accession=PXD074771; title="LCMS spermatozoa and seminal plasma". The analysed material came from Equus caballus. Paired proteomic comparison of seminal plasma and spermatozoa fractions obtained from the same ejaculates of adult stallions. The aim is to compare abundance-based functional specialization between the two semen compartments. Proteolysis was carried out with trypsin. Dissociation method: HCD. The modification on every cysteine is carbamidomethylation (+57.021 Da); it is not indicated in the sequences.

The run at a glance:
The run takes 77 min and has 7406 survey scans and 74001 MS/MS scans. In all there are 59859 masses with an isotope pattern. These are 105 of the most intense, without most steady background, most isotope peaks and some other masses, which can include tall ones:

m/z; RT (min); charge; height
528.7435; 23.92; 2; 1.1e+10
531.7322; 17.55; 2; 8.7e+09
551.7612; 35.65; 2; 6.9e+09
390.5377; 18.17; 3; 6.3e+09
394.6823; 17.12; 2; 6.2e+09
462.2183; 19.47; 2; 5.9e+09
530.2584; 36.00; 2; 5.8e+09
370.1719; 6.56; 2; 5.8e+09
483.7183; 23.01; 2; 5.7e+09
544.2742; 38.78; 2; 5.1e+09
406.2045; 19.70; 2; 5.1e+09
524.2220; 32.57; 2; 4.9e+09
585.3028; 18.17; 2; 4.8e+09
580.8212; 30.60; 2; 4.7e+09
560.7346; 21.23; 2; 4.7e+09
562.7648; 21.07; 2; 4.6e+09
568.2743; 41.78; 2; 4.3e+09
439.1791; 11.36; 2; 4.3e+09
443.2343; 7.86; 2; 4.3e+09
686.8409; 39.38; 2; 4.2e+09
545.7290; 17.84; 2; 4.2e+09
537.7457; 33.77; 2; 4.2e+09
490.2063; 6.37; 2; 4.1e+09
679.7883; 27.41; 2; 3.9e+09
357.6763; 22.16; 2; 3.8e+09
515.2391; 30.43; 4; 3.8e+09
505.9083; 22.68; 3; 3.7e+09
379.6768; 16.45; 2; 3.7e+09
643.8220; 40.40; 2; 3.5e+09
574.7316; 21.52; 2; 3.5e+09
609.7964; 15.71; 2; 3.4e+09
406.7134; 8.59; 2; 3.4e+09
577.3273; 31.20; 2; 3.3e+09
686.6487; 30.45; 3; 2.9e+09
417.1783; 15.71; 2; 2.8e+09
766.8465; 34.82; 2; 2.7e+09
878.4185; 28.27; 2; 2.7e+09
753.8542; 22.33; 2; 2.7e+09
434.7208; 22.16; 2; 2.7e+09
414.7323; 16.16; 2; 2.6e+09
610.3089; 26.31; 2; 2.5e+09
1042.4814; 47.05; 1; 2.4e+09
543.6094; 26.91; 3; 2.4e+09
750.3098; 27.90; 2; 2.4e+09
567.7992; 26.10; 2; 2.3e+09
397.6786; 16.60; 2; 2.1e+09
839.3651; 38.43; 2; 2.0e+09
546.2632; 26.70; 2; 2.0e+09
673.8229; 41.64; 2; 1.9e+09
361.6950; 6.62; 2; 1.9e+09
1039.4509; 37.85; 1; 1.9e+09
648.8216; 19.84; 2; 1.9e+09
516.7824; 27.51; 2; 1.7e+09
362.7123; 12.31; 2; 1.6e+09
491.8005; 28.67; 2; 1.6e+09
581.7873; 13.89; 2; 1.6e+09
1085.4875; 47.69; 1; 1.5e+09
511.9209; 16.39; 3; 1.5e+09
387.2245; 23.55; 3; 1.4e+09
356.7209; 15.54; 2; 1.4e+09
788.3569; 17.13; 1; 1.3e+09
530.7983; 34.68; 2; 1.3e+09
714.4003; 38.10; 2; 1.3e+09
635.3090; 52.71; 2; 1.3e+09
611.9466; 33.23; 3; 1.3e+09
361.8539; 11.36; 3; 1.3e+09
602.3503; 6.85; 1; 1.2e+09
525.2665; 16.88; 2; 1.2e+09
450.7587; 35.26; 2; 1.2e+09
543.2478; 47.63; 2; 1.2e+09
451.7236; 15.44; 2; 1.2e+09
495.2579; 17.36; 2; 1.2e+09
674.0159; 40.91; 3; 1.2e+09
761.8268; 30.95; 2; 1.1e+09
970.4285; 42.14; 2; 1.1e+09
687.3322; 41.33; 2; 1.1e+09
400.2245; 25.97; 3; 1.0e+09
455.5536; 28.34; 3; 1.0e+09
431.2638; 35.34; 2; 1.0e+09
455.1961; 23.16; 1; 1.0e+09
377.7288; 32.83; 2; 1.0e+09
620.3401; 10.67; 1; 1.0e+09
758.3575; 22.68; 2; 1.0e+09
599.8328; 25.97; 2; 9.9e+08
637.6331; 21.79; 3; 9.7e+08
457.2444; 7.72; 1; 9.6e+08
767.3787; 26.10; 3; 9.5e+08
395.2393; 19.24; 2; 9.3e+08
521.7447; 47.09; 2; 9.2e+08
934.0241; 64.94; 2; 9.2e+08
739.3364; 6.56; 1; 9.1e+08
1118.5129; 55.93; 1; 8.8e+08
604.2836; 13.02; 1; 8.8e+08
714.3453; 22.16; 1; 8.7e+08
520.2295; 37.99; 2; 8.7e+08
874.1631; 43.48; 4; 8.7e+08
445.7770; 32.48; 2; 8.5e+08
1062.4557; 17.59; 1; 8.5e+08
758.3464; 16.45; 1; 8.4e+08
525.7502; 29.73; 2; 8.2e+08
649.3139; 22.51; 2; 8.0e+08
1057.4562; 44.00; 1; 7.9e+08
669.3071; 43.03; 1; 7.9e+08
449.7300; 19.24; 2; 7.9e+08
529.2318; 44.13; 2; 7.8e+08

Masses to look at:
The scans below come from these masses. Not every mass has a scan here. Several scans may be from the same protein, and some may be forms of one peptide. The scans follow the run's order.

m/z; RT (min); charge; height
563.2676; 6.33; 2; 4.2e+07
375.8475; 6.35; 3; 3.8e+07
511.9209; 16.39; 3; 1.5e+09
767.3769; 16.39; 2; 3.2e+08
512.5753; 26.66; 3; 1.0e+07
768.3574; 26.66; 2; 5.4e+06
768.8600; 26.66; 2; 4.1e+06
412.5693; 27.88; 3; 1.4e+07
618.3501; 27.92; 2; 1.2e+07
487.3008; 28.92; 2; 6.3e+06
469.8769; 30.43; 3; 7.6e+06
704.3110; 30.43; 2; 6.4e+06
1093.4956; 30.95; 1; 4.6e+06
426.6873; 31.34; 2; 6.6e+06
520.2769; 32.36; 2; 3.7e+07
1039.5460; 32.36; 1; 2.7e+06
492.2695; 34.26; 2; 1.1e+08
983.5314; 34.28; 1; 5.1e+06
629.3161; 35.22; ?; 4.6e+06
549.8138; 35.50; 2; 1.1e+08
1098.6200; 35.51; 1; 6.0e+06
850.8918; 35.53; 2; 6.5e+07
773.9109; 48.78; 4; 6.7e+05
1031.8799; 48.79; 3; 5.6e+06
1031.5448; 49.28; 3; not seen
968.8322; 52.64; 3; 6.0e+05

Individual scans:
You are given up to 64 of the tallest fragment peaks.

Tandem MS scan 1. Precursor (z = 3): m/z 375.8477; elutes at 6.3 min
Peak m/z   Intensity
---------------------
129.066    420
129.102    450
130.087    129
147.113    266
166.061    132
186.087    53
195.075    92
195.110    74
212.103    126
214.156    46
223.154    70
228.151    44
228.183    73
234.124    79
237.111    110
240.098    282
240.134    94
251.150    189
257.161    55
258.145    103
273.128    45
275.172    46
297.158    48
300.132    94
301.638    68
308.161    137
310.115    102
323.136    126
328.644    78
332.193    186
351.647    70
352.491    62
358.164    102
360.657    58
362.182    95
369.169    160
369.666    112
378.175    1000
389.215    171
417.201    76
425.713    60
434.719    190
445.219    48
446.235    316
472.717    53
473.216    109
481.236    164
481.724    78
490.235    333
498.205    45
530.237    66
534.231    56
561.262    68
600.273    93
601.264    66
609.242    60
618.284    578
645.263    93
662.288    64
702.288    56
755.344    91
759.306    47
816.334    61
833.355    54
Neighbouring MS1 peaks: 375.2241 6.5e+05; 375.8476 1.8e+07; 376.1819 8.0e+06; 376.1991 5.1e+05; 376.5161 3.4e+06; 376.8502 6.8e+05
Fragment ions:
147.11 y1 +K
275.17 y2 +Q
332.19 y3 +G
389.22 y4 +G
195.11 y4²⁺
446.24 y5 +G
561.26 y6 +D
618.28 y7 +G
755.34 y8 +H
378.18 y8²⁺
434.72 y9²⁺ +I
129.10 y1-H2O
130.09 y1-NH3
257.16 y2-H2O
258.15 y2-NH3
600.27 y7-H2O
601.26 y7-NH3
369.67 y8-NH3²⁺
425.71 y9-H2O²⁺
240.10 b2-H2O
662.29 b6-H2O
833.36 b9-H2O
186.09 internal GQ
223.15 internal IH-CO
251.15 internal IH
300.13 internal GGGQ
310.12 internal HGD
Interpretation: EQIHGDGGGQK 0.99

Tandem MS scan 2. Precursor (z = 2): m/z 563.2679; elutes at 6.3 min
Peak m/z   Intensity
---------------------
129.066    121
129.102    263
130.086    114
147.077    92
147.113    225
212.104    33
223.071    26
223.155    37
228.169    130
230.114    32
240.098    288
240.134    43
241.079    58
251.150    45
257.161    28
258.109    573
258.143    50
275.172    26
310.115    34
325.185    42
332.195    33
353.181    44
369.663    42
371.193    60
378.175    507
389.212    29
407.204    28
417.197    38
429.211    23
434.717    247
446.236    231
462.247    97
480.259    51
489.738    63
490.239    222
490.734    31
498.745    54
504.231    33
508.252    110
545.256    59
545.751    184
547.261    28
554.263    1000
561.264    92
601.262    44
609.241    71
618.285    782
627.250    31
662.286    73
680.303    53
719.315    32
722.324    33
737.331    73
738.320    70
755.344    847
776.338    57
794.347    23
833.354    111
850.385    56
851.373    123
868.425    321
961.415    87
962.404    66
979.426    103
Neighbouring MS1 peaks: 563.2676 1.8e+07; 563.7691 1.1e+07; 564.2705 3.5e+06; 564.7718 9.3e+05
Same neutral mass as scan 1, in a different charge state and at about the same time. Shared peaks include that scan's y3, y4, y5, y6, y7, y8, y8²⁺ and y9²⁺.
Fragment ions:
147.11 y1 +K
275.17 y2 +Q
332.20 y3 +G
389.21 y4 +G
446.24 y5 +G
561.26 y6 +D
618.29 y7 +G
755.34 y8 +H
378.18 y8²⁺
868.43 y9 +I
434.72 y9²⁺
498.75 y10²⁺ +Q
258.11 b2 +EQ
371.19 b3 +I
508.25 b4 +H
680.30 b6 +GD
737.33 b7 +G
794.35 b8 +G
851.37 b9 +G
979.43 b10 +Q
129.10 y1-H2O
130.09 y1-NH3
257.16 y2-H2O
258.14 y2-NH3
429.21 y5-NH3
601.26 y7-NH3
738.32 y8-NH3
369.66 y8-NH3²⁺
489.74 y10-H2O²⁺
240.10 b2-H2O
241.08 b2-NH3
353.18 b3-H2O
490.24 b4-H2O
547.26 b5-H2O
662.29 b6-H2O
719.32 b7-H2O
776.34 b8-H2O
833.35 b9-H2O
961.42 b10-H2O
962.40 b10-NH3
230.11 a2
480.26 a4
554.26 precursor-H2O²⁺
223.16 internal IH-CO
251.15 internal IH
310.12 internal HGD
Interpretation: EQIHGDGGGQK 0.99

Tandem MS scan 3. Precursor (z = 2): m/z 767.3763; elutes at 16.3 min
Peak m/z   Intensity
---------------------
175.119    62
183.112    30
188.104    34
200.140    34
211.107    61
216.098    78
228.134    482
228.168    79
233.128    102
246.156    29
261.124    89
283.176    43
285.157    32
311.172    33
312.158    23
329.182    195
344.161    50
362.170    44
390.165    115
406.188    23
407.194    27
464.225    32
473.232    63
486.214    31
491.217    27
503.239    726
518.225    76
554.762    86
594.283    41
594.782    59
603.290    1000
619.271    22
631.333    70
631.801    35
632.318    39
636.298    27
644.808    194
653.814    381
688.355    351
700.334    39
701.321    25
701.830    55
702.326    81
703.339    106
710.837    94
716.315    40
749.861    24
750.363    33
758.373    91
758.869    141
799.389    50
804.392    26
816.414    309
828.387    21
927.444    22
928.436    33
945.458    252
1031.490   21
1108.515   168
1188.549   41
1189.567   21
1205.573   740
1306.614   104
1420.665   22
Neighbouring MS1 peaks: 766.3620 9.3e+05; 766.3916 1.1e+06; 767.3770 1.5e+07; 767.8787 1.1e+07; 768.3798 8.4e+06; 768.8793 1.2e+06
Fragment ions:
175.12 y1 +R
246.16 y2 +A
406.19 y3 +C
503.24 y4 +P
631.33 y5 +K
688.36 y6 +G
816.41 y7 +Q
945.46 y8 +E
473.23 y8²⁺
1108.52 y9 +Y
554.76 y9²⁺
1205.57 y10 +P
603.29 y10²⁺
1306.61 y11 +T
653.81 y11²⁺
1420.67 y12 +N
710.84 y12²⁺
228.13 b2 +IN
329.18 b3 +T
644.81 b11²⁺
486.21 y4-NH3
799.39 y7-NH3
927.44 y8-H2O
928.44 y8-NH3
464.23 y8-H2O²⁺
1188.55 y10-NH3
594.28 y10-H2O²⁺
594.78 y10-NH3²⁺
701.83 y12-H2O²⁺
702.33 y12-NH3²⁺
211.11 b2-NH3
311.17 b3-H2O
312.16 b3-NH3
700.33 b6-H2O
701.32 b6-NH3
828.39 b7-H2O
200.14 a2
758.37 precursor-H2O²⁺
758.87 precursor-NH3²⁺
188.10 internal NT-CO
216.10 internal NT
233.13 internal PY-CO
261.12 internal PY
283.18 internal GKP
344.16 internal TPY-H2O
362.17 internal TPY
390.17 internal PYE
491.22 internal TPYE
518.23 internal PYEQ
703.34 internal PYEQGK
Interpretation: INTPYEQGKPCAR 0.75

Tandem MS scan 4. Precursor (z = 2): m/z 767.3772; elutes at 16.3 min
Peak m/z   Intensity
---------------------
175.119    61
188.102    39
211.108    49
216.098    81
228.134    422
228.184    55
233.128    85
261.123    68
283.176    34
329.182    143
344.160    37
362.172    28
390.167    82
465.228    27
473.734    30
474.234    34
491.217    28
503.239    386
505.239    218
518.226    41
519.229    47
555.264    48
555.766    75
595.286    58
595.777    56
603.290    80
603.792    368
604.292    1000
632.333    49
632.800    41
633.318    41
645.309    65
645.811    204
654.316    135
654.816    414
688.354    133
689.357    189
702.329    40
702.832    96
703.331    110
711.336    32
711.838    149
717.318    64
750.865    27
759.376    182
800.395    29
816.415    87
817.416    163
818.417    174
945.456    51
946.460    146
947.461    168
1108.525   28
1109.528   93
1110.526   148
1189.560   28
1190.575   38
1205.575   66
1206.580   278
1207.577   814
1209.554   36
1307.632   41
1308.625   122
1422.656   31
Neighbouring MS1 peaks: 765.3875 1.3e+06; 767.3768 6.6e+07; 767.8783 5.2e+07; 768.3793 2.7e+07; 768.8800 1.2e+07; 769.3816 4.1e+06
Fragment ions:
175.12 y1 +R
503.24 y4 +PCA
688.35 y6 +GK
816.42 y7 +Q
945.46 y8 +E
1108.53 y9 +Y
1205.58 y10 +P
603.29 y10²⁺
228.13 b2 +IN
329.18 b3 +T
702.33 y12-NH3²⁺
211.11 b2-NH3
Interpretation: INTPYEQGKPCAR 0.75

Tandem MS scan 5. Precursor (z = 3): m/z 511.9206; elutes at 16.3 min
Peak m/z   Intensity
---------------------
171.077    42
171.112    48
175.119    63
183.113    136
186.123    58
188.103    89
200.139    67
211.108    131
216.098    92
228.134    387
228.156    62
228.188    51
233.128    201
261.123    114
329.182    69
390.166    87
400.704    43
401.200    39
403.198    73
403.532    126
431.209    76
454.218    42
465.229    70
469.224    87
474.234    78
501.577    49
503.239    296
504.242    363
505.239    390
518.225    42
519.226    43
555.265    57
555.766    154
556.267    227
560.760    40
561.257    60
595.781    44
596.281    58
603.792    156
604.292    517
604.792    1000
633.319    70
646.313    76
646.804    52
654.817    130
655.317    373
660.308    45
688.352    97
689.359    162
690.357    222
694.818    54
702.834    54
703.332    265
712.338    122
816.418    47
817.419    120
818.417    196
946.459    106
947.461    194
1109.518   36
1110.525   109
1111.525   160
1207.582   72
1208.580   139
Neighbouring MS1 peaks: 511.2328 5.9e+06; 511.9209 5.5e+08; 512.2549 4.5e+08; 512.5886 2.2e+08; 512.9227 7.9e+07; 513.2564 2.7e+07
Fragment ions:
175.12 y1 +R
503.24 y4 +PCA
688.35 y6 +GK
816.42 y7 +Q
228.13 b2 +IN
329.18 b3 +T
211.11 b2-NH3
200.14 a2
Interpretation: INTPYEQGKPCAR 0.75

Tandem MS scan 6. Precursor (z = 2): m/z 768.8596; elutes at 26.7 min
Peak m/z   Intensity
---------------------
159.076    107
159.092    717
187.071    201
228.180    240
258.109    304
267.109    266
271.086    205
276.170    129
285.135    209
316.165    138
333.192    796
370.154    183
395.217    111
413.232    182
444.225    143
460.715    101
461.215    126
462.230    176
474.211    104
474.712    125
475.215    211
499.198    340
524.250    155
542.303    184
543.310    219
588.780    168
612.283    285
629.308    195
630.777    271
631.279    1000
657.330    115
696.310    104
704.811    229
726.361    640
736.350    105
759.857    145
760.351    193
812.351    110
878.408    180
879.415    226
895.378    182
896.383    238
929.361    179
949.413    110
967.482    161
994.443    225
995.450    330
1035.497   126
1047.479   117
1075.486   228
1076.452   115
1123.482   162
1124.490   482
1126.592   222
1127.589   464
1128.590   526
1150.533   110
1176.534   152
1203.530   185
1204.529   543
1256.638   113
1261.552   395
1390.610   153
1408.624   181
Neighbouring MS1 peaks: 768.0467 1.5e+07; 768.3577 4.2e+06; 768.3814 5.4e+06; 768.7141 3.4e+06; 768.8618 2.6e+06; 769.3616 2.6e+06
Fragment ions:
333.19 y2 +WK
462.23 y3 +E
895.38 y6 +CSW
994.44 y7 +V
1123.48 y8 +E
630.78 y9²⁺ +H
276.17 b2 +KF
413.23 b3 +H
1203.53 b9
316.17 y2-NH3
444.23 y3-H2O
631.28 y4-NH3
1390.61 y10-NH3
395.22 b3-H2O
759.86 precursor-NH3²⁺
159.09 imm. W
896.38 y6+i
995.45 y7+i
1124.49 y8+i
1204.53 b9+i
Interpretation: KFHEVCSWEWK isolated at M+1 0.99

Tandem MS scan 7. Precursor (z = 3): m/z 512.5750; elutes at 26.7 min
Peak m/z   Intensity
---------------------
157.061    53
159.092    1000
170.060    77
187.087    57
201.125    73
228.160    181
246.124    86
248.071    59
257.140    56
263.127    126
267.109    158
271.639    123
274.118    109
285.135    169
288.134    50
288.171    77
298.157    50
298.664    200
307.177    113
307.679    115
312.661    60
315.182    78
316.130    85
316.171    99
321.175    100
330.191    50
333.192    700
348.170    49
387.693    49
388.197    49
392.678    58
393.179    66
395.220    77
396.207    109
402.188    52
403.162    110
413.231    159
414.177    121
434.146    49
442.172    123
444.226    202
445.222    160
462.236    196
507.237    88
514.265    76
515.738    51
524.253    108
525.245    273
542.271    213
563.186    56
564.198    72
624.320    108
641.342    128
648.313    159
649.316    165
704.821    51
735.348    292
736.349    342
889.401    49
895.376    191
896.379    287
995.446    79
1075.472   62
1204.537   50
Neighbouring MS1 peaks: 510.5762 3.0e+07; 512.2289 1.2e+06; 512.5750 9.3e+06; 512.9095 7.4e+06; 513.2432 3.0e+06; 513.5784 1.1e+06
Fragment ions:
333.19 y2 +WK
462.24 y3 +E
648.31 y4 +W
735.35 y5 +S
895.38 y6 +C
413.23 b3 +KFH
542.27 b4 +E
271.64 b4²⁺
641.34 b5 +V
321.18 b5²⁺
315.18 y2-H2O
316.17 y2-NH3
444.23 y3-H2O
395.22 b3-H2O
396.21 b3-NH3
525.25 b4-NH3
263.13 b4-NH3²⁺
624.32 b5-NH3
312.66 b5-NH3²⁺
392.68 b6-NH3²⁺
246.12 internal SW-CO
248.07 internal CS
257.14 internal FH-CO
267.11 internal HE
274.12 internal SW
285.14 internal FH
288.13 internal WE-CO
316.13 internal WE
403.16 internal SWE
414.18 internal FHE
159.09 imm. W
Interpretation: KFHEVCSWEWK 0.99

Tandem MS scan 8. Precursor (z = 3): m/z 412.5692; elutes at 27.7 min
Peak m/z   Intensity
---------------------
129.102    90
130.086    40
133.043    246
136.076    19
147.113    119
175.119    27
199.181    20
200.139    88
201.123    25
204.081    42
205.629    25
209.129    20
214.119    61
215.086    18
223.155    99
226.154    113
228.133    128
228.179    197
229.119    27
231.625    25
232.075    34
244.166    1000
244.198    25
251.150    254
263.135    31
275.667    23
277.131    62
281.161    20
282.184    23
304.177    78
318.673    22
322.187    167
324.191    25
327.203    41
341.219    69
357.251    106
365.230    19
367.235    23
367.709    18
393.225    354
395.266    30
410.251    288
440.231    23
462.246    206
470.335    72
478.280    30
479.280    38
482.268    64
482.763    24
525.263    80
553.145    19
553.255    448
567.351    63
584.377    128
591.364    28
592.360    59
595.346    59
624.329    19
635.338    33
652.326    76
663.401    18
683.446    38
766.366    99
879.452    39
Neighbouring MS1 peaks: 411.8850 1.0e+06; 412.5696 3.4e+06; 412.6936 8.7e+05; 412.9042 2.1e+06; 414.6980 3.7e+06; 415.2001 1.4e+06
Fragment ions:
147.11 y1 +K
244.17 y2 +P
357.25 y3 +I
470.34 y4 +L
584.38 y5 +N
683.45 y6 +V
251.15 b2 +HL
322.19 b3 +A
393.23 b4 +A
553.26 b5 +C
277.13 b5²⁺
652.33 b6 +V
766.37 b7 +N
879.45 b8 +L
440.23 b8²⁺
129.10 y1-H2O
130.09 y1-NH3
226.15 y2-H2O
567.35 y5-NH3
304.18 b3-H2O
223.16 a2
365.23 a4
525.26 a5
624.33 a6
200.14 internal NL-CO
204.08 internal AC-CO
214.12 internal VN
228.13 internal NL
232.08 internal AC
327.20 internal VNL
341.22 internal NLI
133.04 imm. C(cam)
Interpretation: HLAACVNLIPK 0.99

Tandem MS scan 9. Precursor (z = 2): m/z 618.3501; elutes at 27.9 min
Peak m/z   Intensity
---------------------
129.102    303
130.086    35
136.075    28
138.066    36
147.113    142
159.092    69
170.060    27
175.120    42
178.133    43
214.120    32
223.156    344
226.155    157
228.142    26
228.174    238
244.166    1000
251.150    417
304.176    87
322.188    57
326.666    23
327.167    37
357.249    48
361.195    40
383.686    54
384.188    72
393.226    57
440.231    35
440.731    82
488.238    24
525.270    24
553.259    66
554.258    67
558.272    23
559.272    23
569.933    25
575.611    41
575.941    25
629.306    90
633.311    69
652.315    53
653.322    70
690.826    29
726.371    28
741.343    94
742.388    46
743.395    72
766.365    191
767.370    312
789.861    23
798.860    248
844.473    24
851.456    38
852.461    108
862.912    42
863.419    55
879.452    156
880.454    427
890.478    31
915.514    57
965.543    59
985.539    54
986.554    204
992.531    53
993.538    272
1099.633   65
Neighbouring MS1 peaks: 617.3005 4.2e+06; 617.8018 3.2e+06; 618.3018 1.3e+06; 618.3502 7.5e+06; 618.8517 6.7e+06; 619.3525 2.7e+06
Same neutral mass as scan 8, at another charge and at about the same time. Shared peaks include scan 8's b5, b6, b7, b8, b8²⁺, y1, y2 and y3.
Fragment ions:
147.11 y1 +K
244.17 y2 +P
357.25 y3 +I
985.54 y9
251.15 b2 +HL
322.19 b3 +A
393.23 b4 +A
553.26 b5 +C
652.32 b6 +V
326.67 b6²⁺
766.37 b7 +N
383.69 b7²⁺
879.45 b8 +L
440.23 b8²⁺
992.53 b9 +I
129.10 y1-H2O
130.09 y1-NH3
226.16 y2-H2O
304.18 b3-H2O
223.16 a2
851.46 a8
214.12 internal VN
Interpretation: HLAACVNLIPK 0.99

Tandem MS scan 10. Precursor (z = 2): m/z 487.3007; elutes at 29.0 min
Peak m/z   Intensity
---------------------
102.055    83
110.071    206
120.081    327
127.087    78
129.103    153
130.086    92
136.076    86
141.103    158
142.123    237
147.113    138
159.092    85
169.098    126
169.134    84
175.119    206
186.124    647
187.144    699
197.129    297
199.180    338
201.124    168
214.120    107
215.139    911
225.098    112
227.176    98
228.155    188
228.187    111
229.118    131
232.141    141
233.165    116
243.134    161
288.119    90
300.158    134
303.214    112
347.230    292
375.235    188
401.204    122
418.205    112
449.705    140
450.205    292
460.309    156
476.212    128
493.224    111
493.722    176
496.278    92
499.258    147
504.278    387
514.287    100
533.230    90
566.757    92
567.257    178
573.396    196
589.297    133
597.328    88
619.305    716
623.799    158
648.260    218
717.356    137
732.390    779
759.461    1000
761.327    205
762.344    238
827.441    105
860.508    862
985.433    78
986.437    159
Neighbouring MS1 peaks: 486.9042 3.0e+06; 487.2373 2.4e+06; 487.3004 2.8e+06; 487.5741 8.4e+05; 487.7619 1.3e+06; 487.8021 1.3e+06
Fragment ions: no assignments
Interpretation: none found

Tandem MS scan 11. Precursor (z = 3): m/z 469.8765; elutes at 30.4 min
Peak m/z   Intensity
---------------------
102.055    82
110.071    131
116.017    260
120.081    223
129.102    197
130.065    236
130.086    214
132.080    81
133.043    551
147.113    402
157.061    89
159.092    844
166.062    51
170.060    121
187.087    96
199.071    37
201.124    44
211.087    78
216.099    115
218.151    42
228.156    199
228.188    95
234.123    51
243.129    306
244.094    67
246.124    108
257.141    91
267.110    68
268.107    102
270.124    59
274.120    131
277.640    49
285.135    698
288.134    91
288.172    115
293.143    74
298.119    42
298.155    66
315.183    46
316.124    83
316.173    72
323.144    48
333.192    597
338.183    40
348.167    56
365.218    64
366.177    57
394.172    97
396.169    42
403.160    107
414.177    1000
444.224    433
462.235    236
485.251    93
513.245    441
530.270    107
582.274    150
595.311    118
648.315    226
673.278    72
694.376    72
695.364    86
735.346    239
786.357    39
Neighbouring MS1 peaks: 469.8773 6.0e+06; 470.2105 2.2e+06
Relative to scan 7, the neutral mass is about 128.10 Da lighter. Shared peaks include scan 7's y2, y3, y4 and y5. Shifted by that mass: that scan's b3 to 285.14 (b2 here), b4 to 414.18 (b3 here), b5 to 513.25 (b4 here).
Fragment ions:
147.11 y1 +K
333.19 y2 +W
462.24 y3 +E
648.32 y4 +W
735.35 y5 +S
285.14 b2 +FH
414.18 b3 +E
513.25 b4 +V
673.28 b5 +C
129.10 y1-H2O
130.09 y1-NH3
315.18 y2-H2O
444.22 y3-H2O
396.17 b3-H2O
257.14 a2
485.25 a4
246.12 internal SW-CO
267.11 internal HE
274.12 internal SW
348.17 internal HEV-H2O
366.18 internal HEV
403.16 internal SWE
102.06 imm. E
110.07 imm. H
120.08 imm. F
133.04 imm. C(cam)
159.09 imm. W
Interpretation: FHEVCSWEWK 0.99

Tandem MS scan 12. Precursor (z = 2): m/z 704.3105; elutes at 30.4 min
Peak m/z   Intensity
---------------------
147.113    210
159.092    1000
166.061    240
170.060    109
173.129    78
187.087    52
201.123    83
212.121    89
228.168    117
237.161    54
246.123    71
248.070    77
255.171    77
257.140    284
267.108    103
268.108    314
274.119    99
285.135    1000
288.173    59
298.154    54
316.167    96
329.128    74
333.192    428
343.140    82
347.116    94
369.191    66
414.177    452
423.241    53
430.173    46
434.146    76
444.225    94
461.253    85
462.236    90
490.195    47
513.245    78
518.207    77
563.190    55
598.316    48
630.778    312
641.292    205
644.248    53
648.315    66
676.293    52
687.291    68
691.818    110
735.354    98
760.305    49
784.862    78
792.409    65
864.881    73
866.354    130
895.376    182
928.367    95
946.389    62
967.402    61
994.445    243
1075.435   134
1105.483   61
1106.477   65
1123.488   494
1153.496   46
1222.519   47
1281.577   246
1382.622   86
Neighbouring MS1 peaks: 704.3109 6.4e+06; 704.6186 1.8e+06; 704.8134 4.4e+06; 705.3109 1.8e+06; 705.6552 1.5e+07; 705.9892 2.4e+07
The same neutral mass as scan 11, in a different charge state and at about the same time. The peaks in common include scan 11's b2, b3, b4, y1, y2, y3, y4 and y5.
Fragment ions:
147.11 y1 +K
333.19 y2 +W
462.24 y3 +E
648.32 y4 +W
735.35 y5 +S
895.38 y6 +C
994.45 y7 +V
1123.49 y8 +E
630.78 y9²⁺ +H
285.14 b2 +FH
414.18 b3 +E
513.25 b4 +V
760.31 b6 +CS
946.39 b7 +W
1075.44 b8 +E
316.17 y2-NH3
444.23 y3-H2O
1105.48 y8-H2O
257.14 a2
246.12 internal SW-CO
248.07 internal CS
267.11 internal HE
274.12 internal SW
434.15 internal CSW
563.19 internal CSWE
159.09 imm. W
1106.48 y8-H2O+i
Interpretation: FHEVCSWEWK 0.99

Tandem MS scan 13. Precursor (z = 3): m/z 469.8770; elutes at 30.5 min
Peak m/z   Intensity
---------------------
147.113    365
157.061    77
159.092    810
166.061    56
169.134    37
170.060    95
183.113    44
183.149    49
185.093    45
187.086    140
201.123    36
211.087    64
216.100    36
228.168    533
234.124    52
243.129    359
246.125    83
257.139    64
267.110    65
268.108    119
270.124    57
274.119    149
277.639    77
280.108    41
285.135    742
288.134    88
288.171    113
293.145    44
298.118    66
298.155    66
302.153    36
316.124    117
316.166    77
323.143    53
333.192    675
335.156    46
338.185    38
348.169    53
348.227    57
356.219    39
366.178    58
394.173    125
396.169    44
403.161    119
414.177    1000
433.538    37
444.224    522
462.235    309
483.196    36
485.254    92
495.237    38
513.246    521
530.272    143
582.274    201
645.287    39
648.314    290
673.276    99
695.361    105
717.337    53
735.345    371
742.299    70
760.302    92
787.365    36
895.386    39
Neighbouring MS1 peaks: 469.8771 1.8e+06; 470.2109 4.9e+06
The same precursor as scan 11 and at about the same time. The peaks in common include that scan's b3, b4, b5, y1, y2, y3, y4 and y5.
Fragment ions:
147.11 y1 +K
333.19 y2 +W
462.24 y3 +E
648.31 y4 +W
735.35 y5 +S
285.14 b2 +FH
414.18 b3 +E
513.25 b4 +V
673.28 b5 +C
760.30 b6 +S
316.17 y2-NH3
444.22 y3-H2O
717.34 y5-H2O
396.17 b3-H2O
495.24 b4-H2O
742.30 b6-H2O
257.14 a2
485.25 a4
246.13 internal SW-CO
267.11 internal HE
274.12 internal SW
348.17 internal HEV-H2O
366.18 internal HEV
403.16 internal SWE
159.09 imm. W
Interpretation: FHEVCSWEWK 0.99

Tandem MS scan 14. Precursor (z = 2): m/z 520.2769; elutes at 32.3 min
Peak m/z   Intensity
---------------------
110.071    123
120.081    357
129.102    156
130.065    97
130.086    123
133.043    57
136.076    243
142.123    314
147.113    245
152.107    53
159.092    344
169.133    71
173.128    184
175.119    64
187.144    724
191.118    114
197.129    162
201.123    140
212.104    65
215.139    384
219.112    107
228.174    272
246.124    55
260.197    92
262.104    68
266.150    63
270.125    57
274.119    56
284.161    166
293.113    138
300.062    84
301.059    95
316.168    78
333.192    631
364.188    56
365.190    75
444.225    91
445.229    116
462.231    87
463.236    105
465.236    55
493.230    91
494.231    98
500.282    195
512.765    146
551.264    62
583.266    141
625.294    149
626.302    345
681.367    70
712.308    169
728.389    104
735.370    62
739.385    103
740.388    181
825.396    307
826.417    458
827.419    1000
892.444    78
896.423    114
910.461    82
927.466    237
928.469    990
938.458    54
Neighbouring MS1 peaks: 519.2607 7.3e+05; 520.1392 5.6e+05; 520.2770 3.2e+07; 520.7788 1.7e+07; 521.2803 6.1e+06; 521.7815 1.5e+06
Fragment ions:
147.11 y1 +K
333.19 y2 +W
462.23 y3 +E
625.29 y4 +Y
215.14 b2 +IT
129.10 y1-H2O
130.09 y1-NH3
316.17 y2-NH3
444.23 y3-H2O
197.13 b2-H2O
284.16 b3-H2O
187.14 a2
364.19 internal SIY
465.24 internal TSIY
493.23 internal SIYE
136.08 imm. Y
159.09 imm. W
Interpretation: ITSIYEWK 0.99

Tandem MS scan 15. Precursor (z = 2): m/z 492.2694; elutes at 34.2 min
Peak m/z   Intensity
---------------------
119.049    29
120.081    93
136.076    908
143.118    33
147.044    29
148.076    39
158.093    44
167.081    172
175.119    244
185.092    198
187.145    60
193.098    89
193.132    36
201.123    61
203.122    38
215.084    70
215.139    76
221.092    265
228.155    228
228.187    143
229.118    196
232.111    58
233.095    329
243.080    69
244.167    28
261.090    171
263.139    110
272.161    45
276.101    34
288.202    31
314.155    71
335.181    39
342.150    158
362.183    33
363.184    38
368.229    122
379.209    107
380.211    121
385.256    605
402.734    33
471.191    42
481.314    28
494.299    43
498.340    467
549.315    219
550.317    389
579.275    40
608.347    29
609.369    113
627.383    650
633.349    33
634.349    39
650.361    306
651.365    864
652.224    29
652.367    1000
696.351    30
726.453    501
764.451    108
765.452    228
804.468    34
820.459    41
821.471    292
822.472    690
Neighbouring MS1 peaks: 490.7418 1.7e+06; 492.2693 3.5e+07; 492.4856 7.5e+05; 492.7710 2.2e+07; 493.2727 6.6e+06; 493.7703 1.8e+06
Fragment ions:
175.12 y1 +R
379.21 y3 +GF
549.32 y5 +GI
650.36 y6 +T
221.09 b2 +YG
158.09 y1-NH3
362.18 y3-NH3
193.10 a2
272.16 internal GIT
120.08 imm. F
136.08 imm. Y
Interpretation: YGITGIGFR 0.99

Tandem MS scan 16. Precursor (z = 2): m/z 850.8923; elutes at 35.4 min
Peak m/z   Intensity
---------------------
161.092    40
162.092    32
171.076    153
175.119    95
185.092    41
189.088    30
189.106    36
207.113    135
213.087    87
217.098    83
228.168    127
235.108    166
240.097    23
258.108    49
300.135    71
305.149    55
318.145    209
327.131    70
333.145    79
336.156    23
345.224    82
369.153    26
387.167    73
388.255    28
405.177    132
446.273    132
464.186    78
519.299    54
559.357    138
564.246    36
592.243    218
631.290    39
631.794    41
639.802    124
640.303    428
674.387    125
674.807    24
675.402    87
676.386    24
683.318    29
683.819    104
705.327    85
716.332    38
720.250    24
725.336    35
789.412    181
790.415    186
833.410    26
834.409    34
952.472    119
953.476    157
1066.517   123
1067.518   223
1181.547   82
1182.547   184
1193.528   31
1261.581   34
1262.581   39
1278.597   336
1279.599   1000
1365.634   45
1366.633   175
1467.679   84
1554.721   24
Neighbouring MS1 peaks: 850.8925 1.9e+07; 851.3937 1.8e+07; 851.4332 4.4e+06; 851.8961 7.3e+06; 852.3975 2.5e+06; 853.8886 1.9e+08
Fragment ions:
175.12 y1 +R
345.22 y3 +GI
446.27 y4 +T
559.36 y5 +I
674.39 y6 +D
789.41 y7 +D
952.47 y8 +Y
1066.52 y9 +N
1181.55 y10 +D
1278.60 y11 +P
639.80 y11²⁺
1365.63 y12 +S
683.32 y12²⁺
235.11 b2 +FS
336.16 b3 +T
1261.58 y11-NH3
631.29 y11-NH3²⁺
674.81 y12-NH3²⁺
217.10 b2-H2O
318.15 b3-H2O
405.18 b4-H2O
207.11 a2
327.13 internal PDN
720.25 internal PDNYDD
631.79 y11-NH3²⁺+i
790.42 y7+i
1262.58 y11-NH3+i
Interpretation: FSTSPDNYDDITGIR 0.99

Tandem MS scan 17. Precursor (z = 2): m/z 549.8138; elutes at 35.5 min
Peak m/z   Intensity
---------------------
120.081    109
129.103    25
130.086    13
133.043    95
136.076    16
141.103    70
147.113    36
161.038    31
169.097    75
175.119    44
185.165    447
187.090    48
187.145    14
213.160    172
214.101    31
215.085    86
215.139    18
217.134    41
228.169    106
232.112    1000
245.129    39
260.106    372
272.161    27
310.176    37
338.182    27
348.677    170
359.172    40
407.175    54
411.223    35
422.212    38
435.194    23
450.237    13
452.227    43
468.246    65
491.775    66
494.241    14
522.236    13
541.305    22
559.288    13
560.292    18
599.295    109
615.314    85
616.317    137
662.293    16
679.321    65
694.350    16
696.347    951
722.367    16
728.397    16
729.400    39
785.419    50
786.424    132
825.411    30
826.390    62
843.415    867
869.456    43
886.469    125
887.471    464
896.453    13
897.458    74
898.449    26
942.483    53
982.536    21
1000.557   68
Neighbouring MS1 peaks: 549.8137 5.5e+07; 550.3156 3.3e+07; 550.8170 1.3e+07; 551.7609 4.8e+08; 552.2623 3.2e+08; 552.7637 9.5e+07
Fragment ions:
147.11 y1 +K
310.18 y2 +Y
411.22 y3 +T
468.25 y4 +G
615.31 y5 +F
728.40 y6 +I
785.42 y7 +G
886.47 y8 +T
213.16 b2 +VL
129.10 y1-H2O
130.09 y1-NH3
450.24 y4-H2O
185.17 a2
541.31 precursor-NH3²⁺
120.08 imm. F
136.08 imm. Y
Interpretation: VLTGIFGTYK 0.99

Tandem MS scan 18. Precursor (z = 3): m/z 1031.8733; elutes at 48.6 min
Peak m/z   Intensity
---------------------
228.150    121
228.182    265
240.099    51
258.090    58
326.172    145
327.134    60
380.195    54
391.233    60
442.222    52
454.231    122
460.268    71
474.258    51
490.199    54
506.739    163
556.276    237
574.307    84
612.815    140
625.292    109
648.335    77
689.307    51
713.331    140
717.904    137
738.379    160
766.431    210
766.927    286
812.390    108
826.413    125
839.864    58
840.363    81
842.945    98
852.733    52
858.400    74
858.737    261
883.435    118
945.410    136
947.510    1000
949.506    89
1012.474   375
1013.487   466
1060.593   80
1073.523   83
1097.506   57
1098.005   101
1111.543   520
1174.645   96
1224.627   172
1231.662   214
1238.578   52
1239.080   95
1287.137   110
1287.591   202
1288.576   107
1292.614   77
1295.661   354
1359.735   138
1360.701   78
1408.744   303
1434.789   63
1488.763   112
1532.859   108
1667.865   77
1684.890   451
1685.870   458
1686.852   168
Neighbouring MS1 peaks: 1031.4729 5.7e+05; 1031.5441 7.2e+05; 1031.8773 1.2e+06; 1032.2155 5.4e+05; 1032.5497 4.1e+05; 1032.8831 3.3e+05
Fragment ions:
460.27 y3 +WVR
574.31 y4 +N
947.51 y7 +PYL
474.26 y7²⁺
1060.59 y8 +I
1174.65 y9 +N
1231.66 y10 +G
1359.74 y11 +Q
1488.76 y12 +E
1684.89 y14 +PV
842.95 y14²⁺
713.33 b6
812.39 b7 +V
883.44 b8 +A
442.22 b8²⁺
1012.47 b9 +E
506.74 b9²⁺
1111.54 b10 +V
556.28 b10²⁺
1224.63 b11 +I
612.82 b11²⁺
1295.66 b12 +A
648.34 b12²⁺
1408.74 b13 +L
1667.87 y14-NH3
326.17 internal PVE
454.23 internal PVEQ
625.29 internal PVEQGN
Interpretation: SVHPYEVAEVIALPVEQGNIPYLNWVR isolated at M+1 0.70; alternatively SVHPYEVAEVIALPVEQ[+0.9840]GNIPYLNWVR 0.15

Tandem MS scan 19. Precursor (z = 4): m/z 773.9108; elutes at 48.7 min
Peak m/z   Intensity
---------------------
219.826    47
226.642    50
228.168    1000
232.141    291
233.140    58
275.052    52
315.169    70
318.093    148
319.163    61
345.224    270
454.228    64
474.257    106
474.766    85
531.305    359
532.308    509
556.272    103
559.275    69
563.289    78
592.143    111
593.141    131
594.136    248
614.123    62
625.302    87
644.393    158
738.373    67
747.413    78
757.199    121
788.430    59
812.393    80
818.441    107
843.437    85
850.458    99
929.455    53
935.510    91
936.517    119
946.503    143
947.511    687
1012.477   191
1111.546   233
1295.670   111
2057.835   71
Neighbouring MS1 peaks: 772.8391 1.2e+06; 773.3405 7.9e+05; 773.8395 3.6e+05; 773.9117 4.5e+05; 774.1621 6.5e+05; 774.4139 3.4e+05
Fragment ions:
850.46 y6
947.51 y7 +P
474.26 y7²⁺
812.39 b7
1012.48 b9 +AE
1111.55 b10 +V
556.27 b10²⁺
1295.67 b12 +IA
454.23 internal PVEQ
Interpretation: SVHPYEVAEVIALPVEQGNIPYLNWVR 0.60

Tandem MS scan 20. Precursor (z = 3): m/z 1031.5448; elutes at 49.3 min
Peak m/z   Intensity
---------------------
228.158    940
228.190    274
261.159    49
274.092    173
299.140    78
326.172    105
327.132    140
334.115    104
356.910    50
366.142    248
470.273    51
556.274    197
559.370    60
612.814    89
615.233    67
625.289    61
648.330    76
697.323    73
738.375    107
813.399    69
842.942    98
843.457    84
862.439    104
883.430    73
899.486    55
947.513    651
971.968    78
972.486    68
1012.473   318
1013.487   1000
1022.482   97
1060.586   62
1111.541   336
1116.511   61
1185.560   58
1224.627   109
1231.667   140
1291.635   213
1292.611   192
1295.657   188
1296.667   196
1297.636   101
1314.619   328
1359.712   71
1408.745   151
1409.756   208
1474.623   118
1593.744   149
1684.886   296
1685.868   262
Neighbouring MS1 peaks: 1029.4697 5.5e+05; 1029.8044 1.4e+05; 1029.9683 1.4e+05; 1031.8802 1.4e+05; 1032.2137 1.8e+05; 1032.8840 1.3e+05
Fragment ions:
947.51 y7
1060.59 y8 +I
1231.67 y10 +GN
1359.71 y11 +Q
1684.89 y14 +PVE
842.94 y14²⁺
899.49 y15²⁺ +L
883.43 b8
1012.47 b9 +E
1111.54 b10 +V
556.27 b10²⁺
1224.63 b11 +I
612.81 b11²⁺
1295.66 b12 +A
648.33 b12²⁺
1408.75 b13 +L
326.17 internal PVE
625.29 internal PVEQGN
1296.67 b12+i
1409.76 b13+i
Interpretation: SVHPYEVAEVIALPVEQGNIPYLNWVR 0.90

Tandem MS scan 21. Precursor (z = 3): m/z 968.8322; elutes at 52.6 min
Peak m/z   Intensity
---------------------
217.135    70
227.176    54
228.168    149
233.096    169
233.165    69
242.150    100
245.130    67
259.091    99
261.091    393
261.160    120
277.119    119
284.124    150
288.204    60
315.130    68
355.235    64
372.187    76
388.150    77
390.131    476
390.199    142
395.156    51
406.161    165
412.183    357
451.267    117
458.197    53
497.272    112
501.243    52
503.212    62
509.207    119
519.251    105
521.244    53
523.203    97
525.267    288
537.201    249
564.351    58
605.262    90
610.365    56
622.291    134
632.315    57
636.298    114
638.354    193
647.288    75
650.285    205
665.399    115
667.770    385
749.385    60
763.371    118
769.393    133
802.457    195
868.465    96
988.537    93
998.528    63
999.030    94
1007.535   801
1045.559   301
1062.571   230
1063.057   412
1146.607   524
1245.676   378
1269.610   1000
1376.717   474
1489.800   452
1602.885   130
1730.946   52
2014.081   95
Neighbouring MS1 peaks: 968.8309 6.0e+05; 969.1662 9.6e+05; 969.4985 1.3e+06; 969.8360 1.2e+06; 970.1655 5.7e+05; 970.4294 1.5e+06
Fragment ions:
288.20 y2 +LR
451.27 y3 +Y
564.35 y4 +L
665.40 y5 +T
802.46 y6 +H
988.54 y7 +W
1045.56 y8 +G
1146.61 y9 +T
1245.68 y10 +V
1376.72 y11 +M
1489.80 y12 +L
1602.89 y13 +I
1730.95 y14 +Q
1007.54 y17²⁺ +PGE
261.09 b2 +ME
390.13 b3 +E
537.20 b4 +F
650.29 b5 +L
763.37 b6 +L
998.53 y17-H2O²⁺
1063.06 y18-NH3²⁺
233.10 a2
509.21 a4
622.29 a5
227.18 internal LL
233.17 internal FL-CO
242.15 internal LQ
245.13 internal LM
259.09 internal EE
261.16 internal FL
277.12 internal EF
284.12 internal PGE
315.13 internal GEQ
355.24 internal LLQ
388.15 internal EEF-H2O
406.16 internal EEF
412.18 internal QPGE
525.27 internal PGEQI
638.35 internal PGEQIL
999.03 y17-H2O²⁺+i
Interpretation: MEEFLLQPGEQILMVTGWHTLYLR 0.99

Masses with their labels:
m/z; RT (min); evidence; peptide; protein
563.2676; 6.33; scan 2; EQIHGDGGGQK; Jacalin-type lectin domain-containing protein (A0A3Q2GSZ5)
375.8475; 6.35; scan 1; EQIHGDGGGQK; Jacalin-type lectin domain-containing protein (A0A3Q2GSZ5)
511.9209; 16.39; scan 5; INTPYEQGKPCAR (uncertain); -
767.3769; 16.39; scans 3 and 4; INTPYEQGKPCAR (uncertain); -
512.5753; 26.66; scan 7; KFHEVCSWEWK; Jacalin-type lectin domain-containing protein (A0A3Q2GSZ5)
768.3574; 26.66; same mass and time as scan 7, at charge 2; KFHEVCSWEWK; Jacalin-type lectin domain-containing protein (A0A3Q2GSZ5)
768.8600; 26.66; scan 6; KFHEVCSWEWK isolated at M+1; Jacalin-type lectin domain-containing protein (A0A3Q2GSZ5)
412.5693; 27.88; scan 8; HLAACVNLIPK; Protein CutA (A0A9L0RZQ3)
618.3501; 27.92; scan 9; HLAACVNLIPK; Protein CutA (A0A9L0RZQ3)
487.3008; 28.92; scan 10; no label; -
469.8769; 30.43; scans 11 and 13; FHEVCSWEWK; Jacalin-type lectin domain-containing protein (A0A3Q2GSZ5)
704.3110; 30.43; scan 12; FHEVCSWEWK; Jacalin-type lectin domain-containing protein (A0A3Q2GSZ5)
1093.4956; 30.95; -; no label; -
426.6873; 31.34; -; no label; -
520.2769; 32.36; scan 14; ITSIYEWK; Protein CutA (A0A9L0RZQ3)
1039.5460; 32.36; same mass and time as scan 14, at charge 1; ITSIYEWK; Protein CutA (A0A9L0RZQ3)
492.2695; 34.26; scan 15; YGITGIGFR; Jacalin-type lectin domain-containing protein (A0A3Q2GSZ5)
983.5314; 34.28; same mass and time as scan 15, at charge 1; YGITGIGFR; Jacalin-type lectin domain-containing protein (A0A3Q2GSZ5)
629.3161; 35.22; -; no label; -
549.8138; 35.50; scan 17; VLTGIFGTYK; Jacalin-type lectin domain-containing protein (A0A3Q2GSZ5)
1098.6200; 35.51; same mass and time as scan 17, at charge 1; VLTGIFGTYK; Jacalin-type lectin domain-containing protein (A0A3Q2GSZ5)
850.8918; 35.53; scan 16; FSTSPDNYDDITGIR; Jacalin-type lectin domain-containing protein (A0A3Q2GSZ5)
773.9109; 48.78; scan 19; SVHPYEVAEVIALPVEQGNIPYLNWVR (uncertain); Protein CutA (A0A9L0RZQ3), if the peptide is right
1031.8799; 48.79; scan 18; SVHPYEVAEVIALPVEQGNIPYLNWVR isolated at M+1 (uncertain); Protein CutA (A0A9L0RZQ3)
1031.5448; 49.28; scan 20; SVHPYEVAEVIALPVEQGNIPYLNWVR; Protein CutA (A0A9L0RZQ3)
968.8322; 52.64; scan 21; MEEFLLQPGEQILMVTGWHTLYLR; Jacalin-type lectin domain-containing protein (A0A3Q2GSZ5)

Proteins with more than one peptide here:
- Scans 1, 2, 6, 7, 11, 12, 13, 15, 16, 17 and 21: 7 peptides of Jacalin-type lectin domain-containing protein (A0A3Q2GSZ5). These scans cover residues 156-181, 212-235, 256-276 and 278-286 of its 302 residues.
- Scans 8, 9, 14, 18 and 20: 3 peptides of Protein CutA (A0A9L0RZQ3). These scans cover residues 322-340 and 369-395 of its 408 residues. Scan 19 may belong here too.